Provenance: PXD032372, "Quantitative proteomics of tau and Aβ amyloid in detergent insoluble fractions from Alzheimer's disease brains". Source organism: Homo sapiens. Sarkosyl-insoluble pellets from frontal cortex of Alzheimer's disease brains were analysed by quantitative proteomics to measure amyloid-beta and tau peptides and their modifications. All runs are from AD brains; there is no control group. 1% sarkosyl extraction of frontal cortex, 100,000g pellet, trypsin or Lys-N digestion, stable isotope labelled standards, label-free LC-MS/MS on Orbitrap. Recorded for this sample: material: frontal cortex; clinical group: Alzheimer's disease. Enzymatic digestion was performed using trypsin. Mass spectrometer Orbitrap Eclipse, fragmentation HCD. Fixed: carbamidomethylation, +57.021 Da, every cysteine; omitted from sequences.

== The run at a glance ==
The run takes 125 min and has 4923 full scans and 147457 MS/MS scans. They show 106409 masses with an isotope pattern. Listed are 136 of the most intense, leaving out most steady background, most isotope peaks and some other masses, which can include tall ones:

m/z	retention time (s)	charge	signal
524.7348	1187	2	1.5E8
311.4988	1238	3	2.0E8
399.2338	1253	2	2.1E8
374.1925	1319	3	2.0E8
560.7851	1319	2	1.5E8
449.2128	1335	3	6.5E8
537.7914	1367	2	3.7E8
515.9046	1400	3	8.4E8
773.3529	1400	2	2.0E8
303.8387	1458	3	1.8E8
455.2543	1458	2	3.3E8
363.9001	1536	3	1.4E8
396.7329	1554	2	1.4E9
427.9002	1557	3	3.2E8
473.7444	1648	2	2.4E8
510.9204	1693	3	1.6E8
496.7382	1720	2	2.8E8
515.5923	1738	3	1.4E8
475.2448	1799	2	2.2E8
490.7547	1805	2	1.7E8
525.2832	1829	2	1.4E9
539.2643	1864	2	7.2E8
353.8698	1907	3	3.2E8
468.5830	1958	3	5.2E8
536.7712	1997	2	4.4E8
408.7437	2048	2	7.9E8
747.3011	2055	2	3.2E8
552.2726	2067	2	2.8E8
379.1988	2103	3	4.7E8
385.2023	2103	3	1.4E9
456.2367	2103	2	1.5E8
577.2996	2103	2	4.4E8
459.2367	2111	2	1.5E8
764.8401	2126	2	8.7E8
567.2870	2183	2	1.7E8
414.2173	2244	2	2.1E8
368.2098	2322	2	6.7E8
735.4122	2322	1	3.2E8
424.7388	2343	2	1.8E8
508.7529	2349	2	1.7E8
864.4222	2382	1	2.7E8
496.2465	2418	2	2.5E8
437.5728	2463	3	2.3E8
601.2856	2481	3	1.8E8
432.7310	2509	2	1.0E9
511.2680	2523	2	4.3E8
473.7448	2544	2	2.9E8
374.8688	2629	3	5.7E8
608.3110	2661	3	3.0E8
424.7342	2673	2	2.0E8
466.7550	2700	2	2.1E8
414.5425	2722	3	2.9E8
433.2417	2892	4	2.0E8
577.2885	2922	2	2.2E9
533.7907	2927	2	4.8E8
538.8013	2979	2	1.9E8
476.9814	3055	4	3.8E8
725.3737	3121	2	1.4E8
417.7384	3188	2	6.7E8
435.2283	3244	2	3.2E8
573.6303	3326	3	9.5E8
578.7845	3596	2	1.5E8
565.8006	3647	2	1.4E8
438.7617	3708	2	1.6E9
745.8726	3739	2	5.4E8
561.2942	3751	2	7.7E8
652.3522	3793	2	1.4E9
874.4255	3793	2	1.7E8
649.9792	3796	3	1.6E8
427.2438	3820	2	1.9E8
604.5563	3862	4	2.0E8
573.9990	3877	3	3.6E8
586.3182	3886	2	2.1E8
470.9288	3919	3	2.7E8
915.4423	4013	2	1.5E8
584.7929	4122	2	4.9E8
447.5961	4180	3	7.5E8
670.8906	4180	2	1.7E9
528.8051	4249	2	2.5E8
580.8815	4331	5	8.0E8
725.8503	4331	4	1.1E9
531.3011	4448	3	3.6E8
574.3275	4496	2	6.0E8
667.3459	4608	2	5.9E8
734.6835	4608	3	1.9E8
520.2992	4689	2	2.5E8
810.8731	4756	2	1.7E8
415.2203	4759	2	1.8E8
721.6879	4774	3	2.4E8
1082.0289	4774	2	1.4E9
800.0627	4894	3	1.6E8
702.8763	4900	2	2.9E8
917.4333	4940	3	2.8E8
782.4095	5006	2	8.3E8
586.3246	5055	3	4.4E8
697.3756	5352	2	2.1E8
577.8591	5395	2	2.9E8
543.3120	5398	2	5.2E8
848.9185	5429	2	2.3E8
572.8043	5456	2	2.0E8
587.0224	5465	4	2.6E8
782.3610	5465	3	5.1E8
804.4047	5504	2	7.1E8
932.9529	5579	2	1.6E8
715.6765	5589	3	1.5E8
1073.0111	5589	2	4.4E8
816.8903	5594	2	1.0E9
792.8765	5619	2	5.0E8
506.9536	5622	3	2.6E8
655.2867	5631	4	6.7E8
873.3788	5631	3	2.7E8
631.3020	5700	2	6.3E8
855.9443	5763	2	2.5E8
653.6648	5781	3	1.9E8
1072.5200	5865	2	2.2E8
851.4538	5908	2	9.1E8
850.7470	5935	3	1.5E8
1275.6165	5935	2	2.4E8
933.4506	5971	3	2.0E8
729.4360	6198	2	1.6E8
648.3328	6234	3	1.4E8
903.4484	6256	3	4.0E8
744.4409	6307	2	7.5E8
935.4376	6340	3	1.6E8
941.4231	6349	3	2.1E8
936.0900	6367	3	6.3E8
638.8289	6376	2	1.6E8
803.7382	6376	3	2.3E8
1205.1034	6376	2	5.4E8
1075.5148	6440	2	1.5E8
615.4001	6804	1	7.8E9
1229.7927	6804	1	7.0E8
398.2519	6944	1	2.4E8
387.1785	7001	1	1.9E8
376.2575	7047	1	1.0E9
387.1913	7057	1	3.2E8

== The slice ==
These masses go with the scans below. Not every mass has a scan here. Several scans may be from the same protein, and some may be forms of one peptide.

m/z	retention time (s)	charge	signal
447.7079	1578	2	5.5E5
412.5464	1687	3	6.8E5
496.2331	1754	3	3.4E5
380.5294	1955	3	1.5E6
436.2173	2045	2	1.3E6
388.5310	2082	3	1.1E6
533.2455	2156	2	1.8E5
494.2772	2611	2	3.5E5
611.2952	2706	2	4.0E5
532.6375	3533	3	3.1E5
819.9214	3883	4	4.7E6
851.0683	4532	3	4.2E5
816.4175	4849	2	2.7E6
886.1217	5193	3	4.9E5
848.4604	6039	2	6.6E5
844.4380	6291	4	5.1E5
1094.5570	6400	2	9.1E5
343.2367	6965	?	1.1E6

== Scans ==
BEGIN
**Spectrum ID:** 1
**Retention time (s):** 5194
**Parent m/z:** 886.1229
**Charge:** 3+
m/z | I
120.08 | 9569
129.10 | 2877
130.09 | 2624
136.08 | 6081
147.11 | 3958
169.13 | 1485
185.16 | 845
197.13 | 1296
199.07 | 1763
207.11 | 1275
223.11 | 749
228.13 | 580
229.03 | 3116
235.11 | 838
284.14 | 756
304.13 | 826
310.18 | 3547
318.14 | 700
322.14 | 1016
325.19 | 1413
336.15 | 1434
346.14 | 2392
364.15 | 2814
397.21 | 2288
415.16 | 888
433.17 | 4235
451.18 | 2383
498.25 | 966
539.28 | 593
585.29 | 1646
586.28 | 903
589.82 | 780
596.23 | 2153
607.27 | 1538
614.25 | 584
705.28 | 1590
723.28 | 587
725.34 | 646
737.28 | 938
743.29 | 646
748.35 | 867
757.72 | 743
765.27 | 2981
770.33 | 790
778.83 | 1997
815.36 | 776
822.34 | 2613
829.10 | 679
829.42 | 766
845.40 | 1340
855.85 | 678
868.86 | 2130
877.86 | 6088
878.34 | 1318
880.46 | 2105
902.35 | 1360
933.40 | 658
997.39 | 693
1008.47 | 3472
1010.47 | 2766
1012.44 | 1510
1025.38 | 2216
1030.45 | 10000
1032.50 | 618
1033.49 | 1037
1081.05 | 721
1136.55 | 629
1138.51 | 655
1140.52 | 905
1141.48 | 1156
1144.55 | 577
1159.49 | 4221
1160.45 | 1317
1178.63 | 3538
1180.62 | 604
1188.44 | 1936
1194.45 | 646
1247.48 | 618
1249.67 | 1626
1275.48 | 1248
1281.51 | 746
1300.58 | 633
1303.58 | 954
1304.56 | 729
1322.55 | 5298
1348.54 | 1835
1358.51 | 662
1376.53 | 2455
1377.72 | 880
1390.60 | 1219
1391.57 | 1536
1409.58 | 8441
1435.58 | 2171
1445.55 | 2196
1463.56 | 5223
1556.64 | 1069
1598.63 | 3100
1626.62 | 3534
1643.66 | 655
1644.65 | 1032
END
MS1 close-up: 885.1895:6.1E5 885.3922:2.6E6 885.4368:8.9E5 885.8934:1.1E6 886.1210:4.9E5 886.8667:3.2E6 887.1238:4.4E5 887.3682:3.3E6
Ions assigned:
147.11 y1 +K
1178.63 y12
589.82 y12++
1249.67 y13 +A
1377.72 y14 +Q
880.46 y17++ +PWV
129.10 y1-H2O
130.09 y1-NH3
Candidate: ATPVQVDGEPWVQAPGHMIISAAGPK 60% or anything else 40%
From: Diacylglycerol kinase theta (DGKQ, P52824), if the peptide is right

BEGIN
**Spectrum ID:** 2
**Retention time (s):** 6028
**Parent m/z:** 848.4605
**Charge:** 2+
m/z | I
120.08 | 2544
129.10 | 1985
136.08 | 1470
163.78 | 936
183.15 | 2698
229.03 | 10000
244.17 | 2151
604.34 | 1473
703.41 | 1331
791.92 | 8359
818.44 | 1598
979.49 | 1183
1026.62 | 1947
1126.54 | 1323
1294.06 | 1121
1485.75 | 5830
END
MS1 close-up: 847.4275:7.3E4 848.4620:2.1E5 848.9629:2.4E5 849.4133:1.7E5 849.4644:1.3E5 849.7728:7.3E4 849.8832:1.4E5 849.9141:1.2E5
Ions assigned:
244.17 y2 +PK
604.34 y5 +FVN
703.41 y6 +V
1026.62 y9 +PLL
1485.75 y13
791.92 y14++ +P
129.10 y1-H2O
183.15 a2
120.08 imm(F)
Candidate: LPPDSCPLLVFVNPK 90%
From: Diacylglycerol kinase theta (DGKQ, P52824)

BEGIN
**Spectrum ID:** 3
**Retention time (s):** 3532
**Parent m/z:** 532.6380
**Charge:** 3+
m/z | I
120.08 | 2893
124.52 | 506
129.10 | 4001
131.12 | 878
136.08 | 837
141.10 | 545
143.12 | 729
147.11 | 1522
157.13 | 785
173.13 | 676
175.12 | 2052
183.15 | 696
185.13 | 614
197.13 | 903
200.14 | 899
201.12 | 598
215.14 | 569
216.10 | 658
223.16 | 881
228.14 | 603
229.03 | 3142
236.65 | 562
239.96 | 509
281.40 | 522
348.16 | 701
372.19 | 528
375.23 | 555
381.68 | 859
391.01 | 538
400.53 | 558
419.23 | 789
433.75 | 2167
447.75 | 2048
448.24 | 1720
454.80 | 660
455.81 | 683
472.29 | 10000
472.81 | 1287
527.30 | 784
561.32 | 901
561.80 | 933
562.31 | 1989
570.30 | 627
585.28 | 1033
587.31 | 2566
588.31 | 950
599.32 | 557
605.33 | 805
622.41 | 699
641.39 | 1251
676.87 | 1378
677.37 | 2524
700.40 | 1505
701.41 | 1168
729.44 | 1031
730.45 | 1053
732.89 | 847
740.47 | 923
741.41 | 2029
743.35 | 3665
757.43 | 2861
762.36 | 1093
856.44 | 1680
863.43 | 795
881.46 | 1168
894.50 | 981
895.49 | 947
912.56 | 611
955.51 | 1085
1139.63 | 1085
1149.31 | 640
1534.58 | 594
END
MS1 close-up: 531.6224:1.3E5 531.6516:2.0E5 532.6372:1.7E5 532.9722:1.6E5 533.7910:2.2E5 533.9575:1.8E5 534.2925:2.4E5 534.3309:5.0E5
Ions assigned:
175.12 y1 +R
448.24 y3 +SW
585.28 y4 +H
743.35 y6 +GT
372.19 y6++
856.44 y7 +I
955.51 y8 +V
1139.63 y10 +AL
641.39 b6
740.47 b7 +V
561.32 y10-H2O++
561.80 y10-NH3++
Candidate: KTNLALVIGTHSWR 99%
From: Sodium/calcium exchanger 2 (SLC8A2, Q9UPR5)

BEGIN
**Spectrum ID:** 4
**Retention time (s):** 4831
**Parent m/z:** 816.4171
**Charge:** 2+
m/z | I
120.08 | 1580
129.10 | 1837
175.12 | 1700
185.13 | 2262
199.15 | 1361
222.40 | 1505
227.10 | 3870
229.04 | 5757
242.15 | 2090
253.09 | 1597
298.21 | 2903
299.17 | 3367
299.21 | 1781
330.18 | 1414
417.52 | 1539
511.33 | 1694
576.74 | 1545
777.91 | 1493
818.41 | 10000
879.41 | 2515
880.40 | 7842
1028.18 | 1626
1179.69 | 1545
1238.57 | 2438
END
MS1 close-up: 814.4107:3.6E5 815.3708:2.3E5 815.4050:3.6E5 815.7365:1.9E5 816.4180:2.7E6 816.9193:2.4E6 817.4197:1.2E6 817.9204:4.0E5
Ions assigned: no ion series assigned
Candidate: unidentified

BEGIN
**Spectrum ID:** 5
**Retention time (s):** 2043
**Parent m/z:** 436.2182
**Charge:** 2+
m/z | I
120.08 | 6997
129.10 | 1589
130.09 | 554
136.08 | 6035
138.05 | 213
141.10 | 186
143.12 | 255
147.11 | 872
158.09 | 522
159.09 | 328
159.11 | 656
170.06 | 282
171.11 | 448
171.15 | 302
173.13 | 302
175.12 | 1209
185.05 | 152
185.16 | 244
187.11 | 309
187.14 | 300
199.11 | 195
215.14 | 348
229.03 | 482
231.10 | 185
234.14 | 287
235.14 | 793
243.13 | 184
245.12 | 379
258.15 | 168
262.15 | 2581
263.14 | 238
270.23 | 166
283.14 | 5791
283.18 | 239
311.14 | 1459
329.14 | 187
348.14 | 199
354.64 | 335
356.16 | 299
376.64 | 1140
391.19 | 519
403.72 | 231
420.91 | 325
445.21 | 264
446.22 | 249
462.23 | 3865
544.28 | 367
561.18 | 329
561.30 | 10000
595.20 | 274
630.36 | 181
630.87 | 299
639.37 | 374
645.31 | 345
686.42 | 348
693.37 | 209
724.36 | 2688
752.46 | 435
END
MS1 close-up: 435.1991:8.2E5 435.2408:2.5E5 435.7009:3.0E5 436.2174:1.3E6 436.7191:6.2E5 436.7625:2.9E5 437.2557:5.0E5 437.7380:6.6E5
Ions assigned:
175.12 y1 +R
262.15 y2 +S
391.19 y3 +E
462.23 y4 +A
561.30 y5 +V
724.36 y6 +Y
311.14 b2 +FY
158.09 y1-NH3
245.12 y2-NH3
544.28 y5-NH3
283.14 a2
143.12 VA-CO internal
171.11 VA internal
120.08 imm(F)
136.08 imm(Y)
Candidate: FYVAESR 99%
From: Diacylglycerol kinase theta (DGKQ, P52824)

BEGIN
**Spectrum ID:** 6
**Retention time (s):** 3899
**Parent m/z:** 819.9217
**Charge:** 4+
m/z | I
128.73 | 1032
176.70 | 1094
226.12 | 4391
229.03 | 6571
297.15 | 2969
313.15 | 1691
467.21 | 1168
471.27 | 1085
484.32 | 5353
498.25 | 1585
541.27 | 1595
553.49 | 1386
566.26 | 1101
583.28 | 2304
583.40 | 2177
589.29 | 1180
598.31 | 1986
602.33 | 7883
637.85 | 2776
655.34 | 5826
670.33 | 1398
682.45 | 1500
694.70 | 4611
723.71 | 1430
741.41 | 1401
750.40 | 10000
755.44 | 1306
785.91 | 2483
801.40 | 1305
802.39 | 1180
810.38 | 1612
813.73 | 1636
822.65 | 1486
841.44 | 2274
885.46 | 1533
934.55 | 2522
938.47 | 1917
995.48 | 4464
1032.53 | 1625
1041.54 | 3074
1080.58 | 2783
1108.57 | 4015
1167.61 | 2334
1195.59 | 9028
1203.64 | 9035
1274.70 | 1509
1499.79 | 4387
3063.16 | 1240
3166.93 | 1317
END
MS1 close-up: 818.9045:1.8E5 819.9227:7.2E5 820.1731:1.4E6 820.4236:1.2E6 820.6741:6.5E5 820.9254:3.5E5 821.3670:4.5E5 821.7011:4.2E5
Ions assigned: no ion series assigned
Candidate: no reliable match

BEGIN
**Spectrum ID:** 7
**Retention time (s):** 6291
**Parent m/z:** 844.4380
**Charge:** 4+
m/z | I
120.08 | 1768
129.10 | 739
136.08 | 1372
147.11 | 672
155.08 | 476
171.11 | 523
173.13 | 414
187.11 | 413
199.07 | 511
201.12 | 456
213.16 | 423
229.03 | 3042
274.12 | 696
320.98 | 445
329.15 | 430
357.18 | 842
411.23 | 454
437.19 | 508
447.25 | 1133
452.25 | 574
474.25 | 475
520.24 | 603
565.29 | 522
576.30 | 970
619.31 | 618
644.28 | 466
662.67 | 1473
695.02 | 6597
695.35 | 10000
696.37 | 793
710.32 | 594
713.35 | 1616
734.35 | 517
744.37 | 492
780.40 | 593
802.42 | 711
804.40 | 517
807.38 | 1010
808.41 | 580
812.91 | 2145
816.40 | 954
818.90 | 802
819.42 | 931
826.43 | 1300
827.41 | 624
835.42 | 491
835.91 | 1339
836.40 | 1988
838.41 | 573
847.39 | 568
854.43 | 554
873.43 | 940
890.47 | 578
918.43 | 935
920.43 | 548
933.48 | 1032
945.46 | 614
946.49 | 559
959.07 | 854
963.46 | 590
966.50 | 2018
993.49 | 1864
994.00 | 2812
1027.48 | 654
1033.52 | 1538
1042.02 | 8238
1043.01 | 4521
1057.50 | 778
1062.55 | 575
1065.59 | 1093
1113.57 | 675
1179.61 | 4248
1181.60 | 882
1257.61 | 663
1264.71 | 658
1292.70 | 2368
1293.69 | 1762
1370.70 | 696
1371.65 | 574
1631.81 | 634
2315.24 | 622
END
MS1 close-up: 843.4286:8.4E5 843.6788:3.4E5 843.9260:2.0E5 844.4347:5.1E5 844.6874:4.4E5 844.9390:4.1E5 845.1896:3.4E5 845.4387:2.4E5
Ions assigned:
147.11 y1 +K
447.25 y5
576.30 y6 +E
713.35 y7 +H
357.18 y7++
826.43 y8 +L
1113.57 y11 +SSL
1631.81 y15
816.40 y15++
993.49 y19++
662.67 y19+++
1042.02 y20++ +P
695.02 y20+++
890.47 y26+++
520.24 b5
819.42 b8 +VSL
966.50 b9 +F
1065.59 b10 +V
1179.61 b12 +GG
1292.70 b13 +L
129.10 y1-H2O
695.35 y7-H2O
807.38 y15-H2O++
1033.52 y20-NH3++
187.11 a2
1264.71 a13
155.08 PG internal
171.11 VA internal
173.13 SL-CO internal
201.12 SL internal
329.15 EAGA internal
452.25 PPGLS internal
120.08 imm(F)
136.08 imm(Y)
994.00 y19++ 13C
Candidate: DVAPHVSLFVGGLPPGLSPEEYSSLLHEAGATK 90%
From: Diacylglycerol kinase theta (DGKQ, P52824)

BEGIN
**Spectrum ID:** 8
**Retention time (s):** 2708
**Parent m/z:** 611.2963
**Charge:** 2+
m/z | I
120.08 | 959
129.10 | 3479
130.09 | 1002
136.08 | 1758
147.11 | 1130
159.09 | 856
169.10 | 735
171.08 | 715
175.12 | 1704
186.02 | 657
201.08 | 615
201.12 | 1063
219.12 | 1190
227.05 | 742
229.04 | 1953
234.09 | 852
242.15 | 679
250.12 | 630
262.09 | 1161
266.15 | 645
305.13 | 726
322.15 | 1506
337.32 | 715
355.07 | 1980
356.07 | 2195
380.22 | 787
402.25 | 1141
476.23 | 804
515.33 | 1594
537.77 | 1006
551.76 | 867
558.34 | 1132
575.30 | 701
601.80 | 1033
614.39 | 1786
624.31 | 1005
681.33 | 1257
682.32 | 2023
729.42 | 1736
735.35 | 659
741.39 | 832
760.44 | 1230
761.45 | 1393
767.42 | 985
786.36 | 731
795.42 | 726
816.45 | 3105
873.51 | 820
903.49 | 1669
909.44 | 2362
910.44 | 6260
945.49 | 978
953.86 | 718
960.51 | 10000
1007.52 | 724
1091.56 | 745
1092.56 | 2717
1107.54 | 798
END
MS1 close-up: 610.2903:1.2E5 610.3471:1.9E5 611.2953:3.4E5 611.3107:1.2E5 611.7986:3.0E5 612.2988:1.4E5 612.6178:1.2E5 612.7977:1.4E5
Ions assigned:
175.12 y1 +R
402.25 y4 +AGV
515.33 y5 +L
614.39 y6 +V
729.42 y7 +D
816.45 y8 +S
903.49 y9 +S
960.51 y10 +G
262.09 b2 +TC
551.76 y11-H2O++
234.09 a2
242.15 LAG internal
Candidate: TCGSSDVLAGVR 99%
From: Diacylglycerol kinase theta (DGKQ, P52824)

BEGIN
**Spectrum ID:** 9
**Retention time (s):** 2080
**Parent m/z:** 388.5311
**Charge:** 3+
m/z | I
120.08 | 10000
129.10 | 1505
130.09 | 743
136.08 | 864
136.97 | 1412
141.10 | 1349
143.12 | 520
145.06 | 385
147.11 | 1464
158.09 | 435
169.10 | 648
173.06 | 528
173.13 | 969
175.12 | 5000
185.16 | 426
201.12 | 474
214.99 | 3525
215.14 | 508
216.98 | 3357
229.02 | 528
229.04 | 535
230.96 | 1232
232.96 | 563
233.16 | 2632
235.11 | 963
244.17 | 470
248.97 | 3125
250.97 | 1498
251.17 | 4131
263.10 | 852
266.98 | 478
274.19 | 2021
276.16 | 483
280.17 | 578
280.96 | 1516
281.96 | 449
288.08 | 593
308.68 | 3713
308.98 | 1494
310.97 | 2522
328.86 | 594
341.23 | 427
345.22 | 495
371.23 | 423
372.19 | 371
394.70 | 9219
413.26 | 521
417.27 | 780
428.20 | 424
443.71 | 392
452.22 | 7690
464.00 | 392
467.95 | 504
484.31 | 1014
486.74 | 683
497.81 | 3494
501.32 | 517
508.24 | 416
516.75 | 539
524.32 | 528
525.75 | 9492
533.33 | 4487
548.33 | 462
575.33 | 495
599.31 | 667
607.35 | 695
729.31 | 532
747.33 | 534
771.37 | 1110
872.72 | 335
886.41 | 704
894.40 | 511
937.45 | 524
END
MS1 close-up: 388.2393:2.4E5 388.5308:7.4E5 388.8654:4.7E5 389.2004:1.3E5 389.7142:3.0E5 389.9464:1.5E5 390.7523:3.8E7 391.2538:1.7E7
Ions assigned:
175.12 y1 +R
501.32 y4 +AVR
251.17 y4++
308.68 y5++ +D
394.70 y7++ +GD
452.22 y8++ +D
525.75 y9++ +F
158.09 y1-NH3
413.26 y3-NH3
771.37 y7-NH3
516.75 y9-H2O++
233.16 a2
145.06 DG-CO internal
173.06 DG internal
235.11 FD-CO internal
263.10 FD internal
288.08 DGD internal
120.08 imm(F)
Candidate: IFDGDDAVRR 99%
From: Diacylglycerol kinase theta (DGKQ, P52824)

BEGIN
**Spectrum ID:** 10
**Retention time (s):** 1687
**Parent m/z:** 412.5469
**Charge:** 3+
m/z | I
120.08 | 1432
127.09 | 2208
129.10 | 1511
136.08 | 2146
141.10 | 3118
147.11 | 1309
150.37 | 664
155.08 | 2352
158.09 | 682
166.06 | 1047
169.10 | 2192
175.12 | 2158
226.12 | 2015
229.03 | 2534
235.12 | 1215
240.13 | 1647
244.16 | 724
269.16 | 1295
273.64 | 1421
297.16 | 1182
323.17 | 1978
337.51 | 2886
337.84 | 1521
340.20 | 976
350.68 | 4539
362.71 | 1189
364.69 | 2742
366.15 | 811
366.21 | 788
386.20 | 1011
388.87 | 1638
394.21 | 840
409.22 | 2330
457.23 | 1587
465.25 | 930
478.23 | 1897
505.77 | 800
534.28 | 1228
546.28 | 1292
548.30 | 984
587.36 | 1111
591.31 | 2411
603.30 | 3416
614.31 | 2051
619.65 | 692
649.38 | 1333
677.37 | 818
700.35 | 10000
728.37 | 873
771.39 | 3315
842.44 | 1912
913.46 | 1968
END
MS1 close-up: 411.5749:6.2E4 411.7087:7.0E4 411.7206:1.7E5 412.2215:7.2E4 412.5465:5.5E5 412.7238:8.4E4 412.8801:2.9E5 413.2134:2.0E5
Ions assigned:
175.12 y1 +R
409.22 y3 +SF
546.28 y4 +H
273.64 y4++
603.30 y5 +G
700.35 y6 +P
350.68 y6++
771.39 y7 +A
386.20 y7++
842.44 y8 +A
913.46 y9 +A
457.23 y9++
505.77 y10++ +P
337.51 y10+++
534.28 y11++ +G
388.87 y12+++ +P
169.10 b2 +AP
226.12 b3 +G
323.17 b4 +P
394.21 b5 +A
465.25 b6 +A
158.09 y1-NH3
141.10 a2
127.09 PG-CO internal
155.08 PG internal
240.13 PAA internal
297.16 GPAA internal
120.08 imm(F)
Candidate: APGPAAAPGHSFR 99%
From: Diacylglycerol kinase theta (DGKQ, P52824)

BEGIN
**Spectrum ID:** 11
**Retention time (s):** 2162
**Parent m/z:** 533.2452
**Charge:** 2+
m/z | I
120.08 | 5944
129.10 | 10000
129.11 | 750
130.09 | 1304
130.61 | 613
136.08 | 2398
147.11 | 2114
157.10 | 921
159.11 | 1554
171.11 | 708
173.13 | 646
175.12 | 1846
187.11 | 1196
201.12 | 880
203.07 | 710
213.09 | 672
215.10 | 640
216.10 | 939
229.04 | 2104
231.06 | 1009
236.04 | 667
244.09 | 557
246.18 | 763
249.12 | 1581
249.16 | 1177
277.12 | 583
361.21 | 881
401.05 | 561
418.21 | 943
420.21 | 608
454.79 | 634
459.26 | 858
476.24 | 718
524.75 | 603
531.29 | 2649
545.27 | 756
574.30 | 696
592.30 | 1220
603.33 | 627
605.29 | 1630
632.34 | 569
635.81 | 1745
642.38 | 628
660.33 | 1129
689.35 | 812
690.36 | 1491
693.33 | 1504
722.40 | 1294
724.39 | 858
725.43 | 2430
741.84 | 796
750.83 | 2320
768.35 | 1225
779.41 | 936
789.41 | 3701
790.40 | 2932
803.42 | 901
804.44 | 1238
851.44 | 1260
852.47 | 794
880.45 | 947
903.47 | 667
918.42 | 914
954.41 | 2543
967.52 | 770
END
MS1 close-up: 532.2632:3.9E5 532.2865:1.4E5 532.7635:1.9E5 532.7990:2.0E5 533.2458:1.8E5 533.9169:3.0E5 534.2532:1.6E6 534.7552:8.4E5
Ions assigned:
175.12 y1 +R
418.21 y3 +NE
531.29 y4 +L
660.33 y5 +E
918.42 y7 +EE
277.12 b2 +FE
249.12 a2
120.08 imm(F)
129.11 imm(R)
Candidate: FEEELNER 98%
From: Adenylate cyclase type 2 (ADCY2, Q08462)

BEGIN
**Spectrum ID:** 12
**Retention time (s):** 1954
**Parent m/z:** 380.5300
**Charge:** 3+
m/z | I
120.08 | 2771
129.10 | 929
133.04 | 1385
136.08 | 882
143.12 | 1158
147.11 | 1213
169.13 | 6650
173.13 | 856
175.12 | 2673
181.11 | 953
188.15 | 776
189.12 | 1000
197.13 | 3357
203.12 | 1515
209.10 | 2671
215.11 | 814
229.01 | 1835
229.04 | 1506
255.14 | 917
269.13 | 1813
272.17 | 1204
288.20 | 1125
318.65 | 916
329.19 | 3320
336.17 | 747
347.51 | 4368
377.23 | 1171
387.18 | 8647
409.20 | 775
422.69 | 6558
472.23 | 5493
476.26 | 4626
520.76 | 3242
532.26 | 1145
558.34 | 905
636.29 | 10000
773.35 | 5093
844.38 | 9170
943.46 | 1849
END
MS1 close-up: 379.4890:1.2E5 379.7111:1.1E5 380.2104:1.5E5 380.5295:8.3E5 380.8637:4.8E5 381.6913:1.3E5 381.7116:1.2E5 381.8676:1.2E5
Ions assigned:
175.12 y1 +R
272.17 y2 +P
329.19 y3 +G
476.26 y4 +F
636.29 y5 +C
318.65 y5++
773.35 y6 +H
387.18 y6++
844.38 y7 +A
422.69 y7++
943.46 y8 +V
472.23 y8++
520.76 y9++ +P
347.51 y9+++
197.13 b2 +VP
255.14 y2-NH3
169.13 a2
181.11 AH-CO internal
209.10 AH internal
120.08 imm(F)
133.04 imm(C(cam))
Candidate: VPVAHCFGPR 99%
From: Diacylglycerol kinase theta (DGKQ, P52824)

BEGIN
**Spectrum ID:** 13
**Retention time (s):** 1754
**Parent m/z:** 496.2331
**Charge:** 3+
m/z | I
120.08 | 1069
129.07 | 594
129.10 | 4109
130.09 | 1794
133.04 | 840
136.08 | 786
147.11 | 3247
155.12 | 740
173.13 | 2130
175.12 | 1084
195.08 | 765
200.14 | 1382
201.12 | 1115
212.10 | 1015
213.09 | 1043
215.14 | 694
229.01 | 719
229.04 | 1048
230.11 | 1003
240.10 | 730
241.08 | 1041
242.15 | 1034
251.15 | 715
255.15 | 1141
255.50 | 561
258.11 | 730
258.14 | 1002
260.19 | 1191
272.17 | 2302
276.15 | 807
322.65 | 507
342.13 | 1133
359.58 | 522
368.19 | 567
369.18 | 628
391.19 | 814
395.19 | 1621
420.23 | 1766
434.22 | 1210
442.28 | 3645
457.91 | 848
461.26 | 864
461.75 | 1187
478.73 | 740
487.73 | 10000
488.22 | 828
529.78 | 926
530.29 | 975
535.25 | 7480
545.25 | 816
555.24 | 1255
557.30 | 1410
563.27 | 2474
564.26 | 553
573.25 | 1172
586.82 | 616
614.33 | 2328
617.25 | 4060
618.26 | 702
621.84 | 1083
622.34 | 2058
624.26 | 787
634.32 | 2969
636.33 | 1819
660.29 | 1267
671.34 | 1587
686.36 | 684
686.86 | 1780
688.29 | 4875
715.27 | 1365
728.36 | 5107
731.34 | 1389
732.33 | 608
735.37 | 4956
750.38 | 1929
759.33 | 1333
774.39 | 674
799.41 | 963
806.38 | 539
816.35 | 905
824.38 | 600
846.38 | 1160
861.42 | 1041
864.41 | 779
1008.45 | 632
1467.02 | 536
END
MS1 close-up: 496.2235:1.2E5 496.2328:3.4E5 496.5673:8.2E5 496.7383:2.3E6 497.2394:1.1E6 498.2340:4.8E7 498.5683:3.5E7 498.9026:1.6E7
Ions assigned:
175.12 y1 +R
272.17 y2 +P
442.28 y4 +GL
557.30 y5 +D
614.33 y6 +G
671.34 y7 +G
728.36 y8 +G
799.41 y9 +A
488.22 b4
617.25 b5 +E
688.29 b6 +A
759.33 b7 +A
816.35 b8 +G
255.15 y2-NH3
391.19 y9-H2O++
660.29 a6
731.34 a7
Candidate: DRSEEAAGGGDGLPR 99%
From: Adenylate cyclase type 2 (ADCY2, Q08462)
Another precursor seems to contribute: QETVDCLK, charge 2, m/z 496.74; its peaks: y1 147.11, b2 258.11, y2 260.19, y3 420.23, y4 535.25, b5 573.25, y6 735.37, y7 864.41

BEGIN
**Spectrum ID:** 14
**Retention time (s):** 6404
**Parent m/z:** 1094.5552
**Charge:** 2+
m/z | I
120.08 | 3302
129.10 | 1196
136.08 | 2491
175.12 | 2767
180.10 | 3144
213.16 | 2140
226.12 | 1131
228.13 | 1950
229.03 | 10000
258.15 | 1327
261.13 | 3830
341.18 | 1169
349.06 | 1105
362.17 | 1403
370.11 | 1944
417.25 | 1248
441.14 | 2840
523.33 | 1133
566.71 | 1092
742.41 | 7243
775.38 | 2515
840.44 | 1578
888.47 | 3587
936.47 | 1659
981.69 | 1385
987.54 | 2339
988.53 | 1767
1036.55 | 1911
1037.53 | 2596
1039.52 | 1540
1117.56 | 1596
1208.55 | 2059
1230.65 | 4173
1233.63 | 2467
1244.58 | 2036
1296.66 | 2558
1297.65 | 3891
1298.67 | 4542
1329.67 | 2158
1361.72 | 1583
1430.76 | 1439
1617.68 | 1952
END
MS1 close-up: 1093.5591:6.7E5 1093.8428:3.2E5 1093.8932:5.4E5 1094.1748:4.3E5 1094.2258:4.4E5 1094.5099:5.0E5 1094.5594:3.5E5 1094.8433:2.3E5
Ions assigned:
175.12 y1 +R
775.38 y7
888.47 y8 +L
987.54 y9 +V
1230.65 y11 +GW
1430.76 y13 +TV
213.16 b2 +VL
Candidate: VLVCGGDGTVGWVLGALEETR 90%
From: Diacylglycerol kinase theta (DGKQ, P52824)

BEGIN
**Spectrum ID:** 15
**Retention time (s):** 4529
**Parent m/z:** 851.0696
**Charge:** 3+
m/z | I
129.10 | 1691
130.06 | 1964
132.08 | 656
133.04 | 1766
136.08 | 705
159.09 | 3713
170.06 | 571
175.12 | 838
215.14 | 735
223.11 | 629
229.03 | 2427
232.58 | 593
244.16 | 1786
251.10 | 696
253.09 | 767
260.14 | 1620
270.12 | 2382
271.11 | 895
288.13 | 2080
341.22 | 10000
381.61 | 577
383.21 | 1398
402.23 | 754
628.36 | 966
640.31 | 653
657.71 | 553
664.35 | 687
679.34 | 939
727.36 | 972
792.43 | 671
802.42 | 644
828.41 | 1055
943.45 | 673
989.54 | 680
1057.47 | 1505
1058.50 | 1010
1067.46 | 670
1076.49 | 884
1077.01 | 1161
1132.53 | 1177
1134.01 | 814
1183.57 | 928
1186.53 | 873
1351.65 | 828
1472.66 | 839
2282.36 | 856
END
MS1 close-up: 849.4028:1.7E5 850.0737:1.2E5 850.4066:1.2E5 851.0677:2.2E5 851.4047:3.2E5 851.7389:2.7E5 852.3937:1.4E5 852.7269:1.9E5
Ions assigned:
244.16 y2 +PK
341.22 y3 +P
727.36 y7
828.41 y8 +T
943.45 y9 +D
1057.47 y10 +N
1186.53 y11 +E
1472.66 y15
1132.53 y22++
288.13 b2 +WT
129.10 y1-H2O
1067.46 y21-NH3++
270.12 b2-H2O
383.21 b3-H2O
260.14 a2
215.14 TI internal
159.09 imm(W)
Candidate: WTILLDAHEAGSAENDTADAEPPK 90%
From: Diacylglycerol kinase theta (DGKQ, P52824)

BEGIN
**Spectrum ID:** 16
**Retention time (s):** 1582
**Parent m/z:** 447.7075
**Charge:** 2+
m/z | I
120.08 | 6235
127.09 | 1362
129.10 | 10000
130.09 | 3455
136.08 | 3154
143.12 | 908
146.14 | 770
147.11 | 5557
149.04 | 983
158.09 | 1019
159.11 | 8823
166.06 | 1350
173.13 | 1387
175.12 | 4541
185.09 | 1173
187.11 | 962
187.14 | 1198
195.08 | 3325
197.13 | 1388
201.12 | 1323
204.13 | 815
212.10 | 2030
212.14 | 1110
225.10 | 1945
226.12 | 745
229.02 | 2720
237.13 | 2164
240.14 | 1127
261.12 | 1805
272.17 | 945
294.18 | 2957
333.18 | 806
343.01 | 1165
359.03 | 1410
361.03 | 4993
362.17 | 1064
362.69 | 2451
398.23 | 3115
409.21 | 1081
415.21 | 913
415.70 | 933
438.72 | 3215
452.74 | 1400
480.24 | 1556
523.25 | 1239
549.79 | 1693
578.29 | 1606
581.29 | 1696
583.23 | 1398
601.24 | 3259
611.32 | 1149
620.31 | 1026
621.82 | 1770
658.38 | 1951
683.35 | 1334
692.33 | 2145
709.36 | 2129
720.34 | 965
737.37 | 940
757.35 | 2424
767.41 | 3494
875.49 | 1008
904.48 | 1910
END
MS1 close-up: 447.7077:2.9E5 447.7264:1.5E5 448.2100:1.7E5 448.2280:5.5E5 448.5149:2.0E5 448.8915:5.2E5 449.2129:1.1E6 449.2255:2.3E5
Ions assigned:
147.11 y1 +K
294.18 y2 +F
409.21 y3 +D
523.25 y4 +N
757.35 y6 +SF
225.10 b2 +HS
601.24 b5 +FND
129.10 y1-H2O
130.09 y1-NH3
583.23 b5-H2O
120.08 imm(F)
Candidate: HSFNDFK 99%
From: Adenylate cyclase type 2 (ADCY2, Q08462)

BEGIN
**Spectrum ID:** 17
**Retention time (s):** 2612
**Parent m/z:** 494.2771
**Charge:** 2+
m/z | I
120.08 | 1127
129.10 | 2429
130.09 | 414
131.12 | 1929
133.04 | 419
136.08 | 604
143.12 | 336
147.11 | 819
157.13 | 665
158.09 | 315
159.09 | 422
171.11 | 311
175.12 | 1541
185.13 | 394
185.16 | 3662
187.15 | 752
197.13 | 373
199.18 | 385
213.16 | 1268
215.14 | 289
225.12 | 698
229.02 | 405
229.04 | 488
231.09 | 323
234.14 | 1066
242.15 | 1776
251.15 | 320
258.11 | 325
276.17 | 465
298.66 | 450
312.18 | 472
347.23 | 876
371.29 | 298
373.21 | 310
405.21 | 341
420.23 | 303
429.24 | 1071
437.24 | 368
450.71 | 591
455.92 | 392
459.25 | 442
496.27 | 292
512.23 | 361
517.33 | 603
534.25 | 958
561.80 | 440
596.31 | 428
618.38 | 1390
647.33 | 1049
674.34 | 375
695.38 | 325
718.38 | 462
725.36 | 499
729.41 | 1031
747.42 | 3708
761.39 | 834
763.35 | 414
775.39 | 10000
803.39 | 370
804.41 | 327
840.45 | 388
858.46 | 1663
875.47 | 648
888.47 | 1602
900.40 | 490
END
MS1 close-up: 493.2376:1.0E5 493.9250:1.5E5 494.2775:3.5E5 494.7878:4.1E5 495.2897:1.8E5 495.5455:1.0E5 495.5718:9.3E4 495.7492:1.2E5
Relative to scan 14, this peptide measures about 1200.56 Da lighter. Recurring here: that scan's b2, y1, y7 and y8.
Ions assigned:
175.12 y1 +R
276.17 y2 +T
405.21 y3 +E
534.25 y4 +E
647.33 y5 +L
718.38 y6 +A
775.39 y7 +G
888.47 y8 +L
213.16 b2 +VL
158.09 y1-NH3
185.16 a2
242.15 LGA internal
Candidate: VLGALEETR 99%
From: Diacylglycerol kinase theta (DGKQ, P52824)

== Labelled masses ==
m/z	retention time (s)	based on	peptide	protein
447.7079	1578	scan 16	HSFNDFK	ADCY2
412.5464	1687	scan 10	APGPAAAPGHSFR	DGKQ
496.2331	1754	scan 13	DRSEEAAGGGDGLPR	ADCY2
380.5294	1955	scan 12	VPVAHCFGPR	DGKQ
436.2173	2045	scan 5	FYVAESR	DGKQ
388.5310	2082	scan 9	IFDGDDAVRR	DGKQ
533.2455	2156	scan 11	FEEELNER	ADCY2
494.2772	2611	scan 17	VLGALEETR	DGKQ
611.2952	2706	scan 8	TCGSSDVLAGVR	DGKQ
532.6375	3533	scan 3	KTNLALVIGTHSWR	SLC8A2
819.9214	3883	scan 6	not assigned	-
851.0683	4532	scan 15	WTILLDAHEAGSAENDTADAEPPK	DGKQ
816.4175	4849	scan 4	not assigned	-
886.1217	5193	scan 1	ATPVQVDGEPWVQAPGHMIISAAGPK (uncertain)	DGKQ, if the peptide is right
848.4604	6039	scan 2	LPPDSCPLLVFVNPK	DGKQ
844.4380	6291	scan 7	DVAPHVSLFVGGLPPGLSPEEYSSLLHEAGATK	DGKQ
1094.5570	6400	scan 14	VLVCGGDGTVGWVLGALEETR	DGKQ
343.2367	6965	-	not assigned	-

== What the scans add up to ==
- Scans 2, 5, 7, 8, 9, 10, 12, 14, 15 and 17: 10 peptides of Diacylglycerol kinase theta (DGKQ, P52824). These scans cover residues 52-64, 118-127, 203-214, 302-311, 487-526, 582-596, 641-661 and 715-738 of its 942 residues. Scan 1 may belong here too.
- Scans 11, 13 and 16: 3 peptides of Adenylate cyclase type 2 (ADCY2, Q08462). These scans cover residues 14-28, 549-556 and 990-996 of its 1091 residues.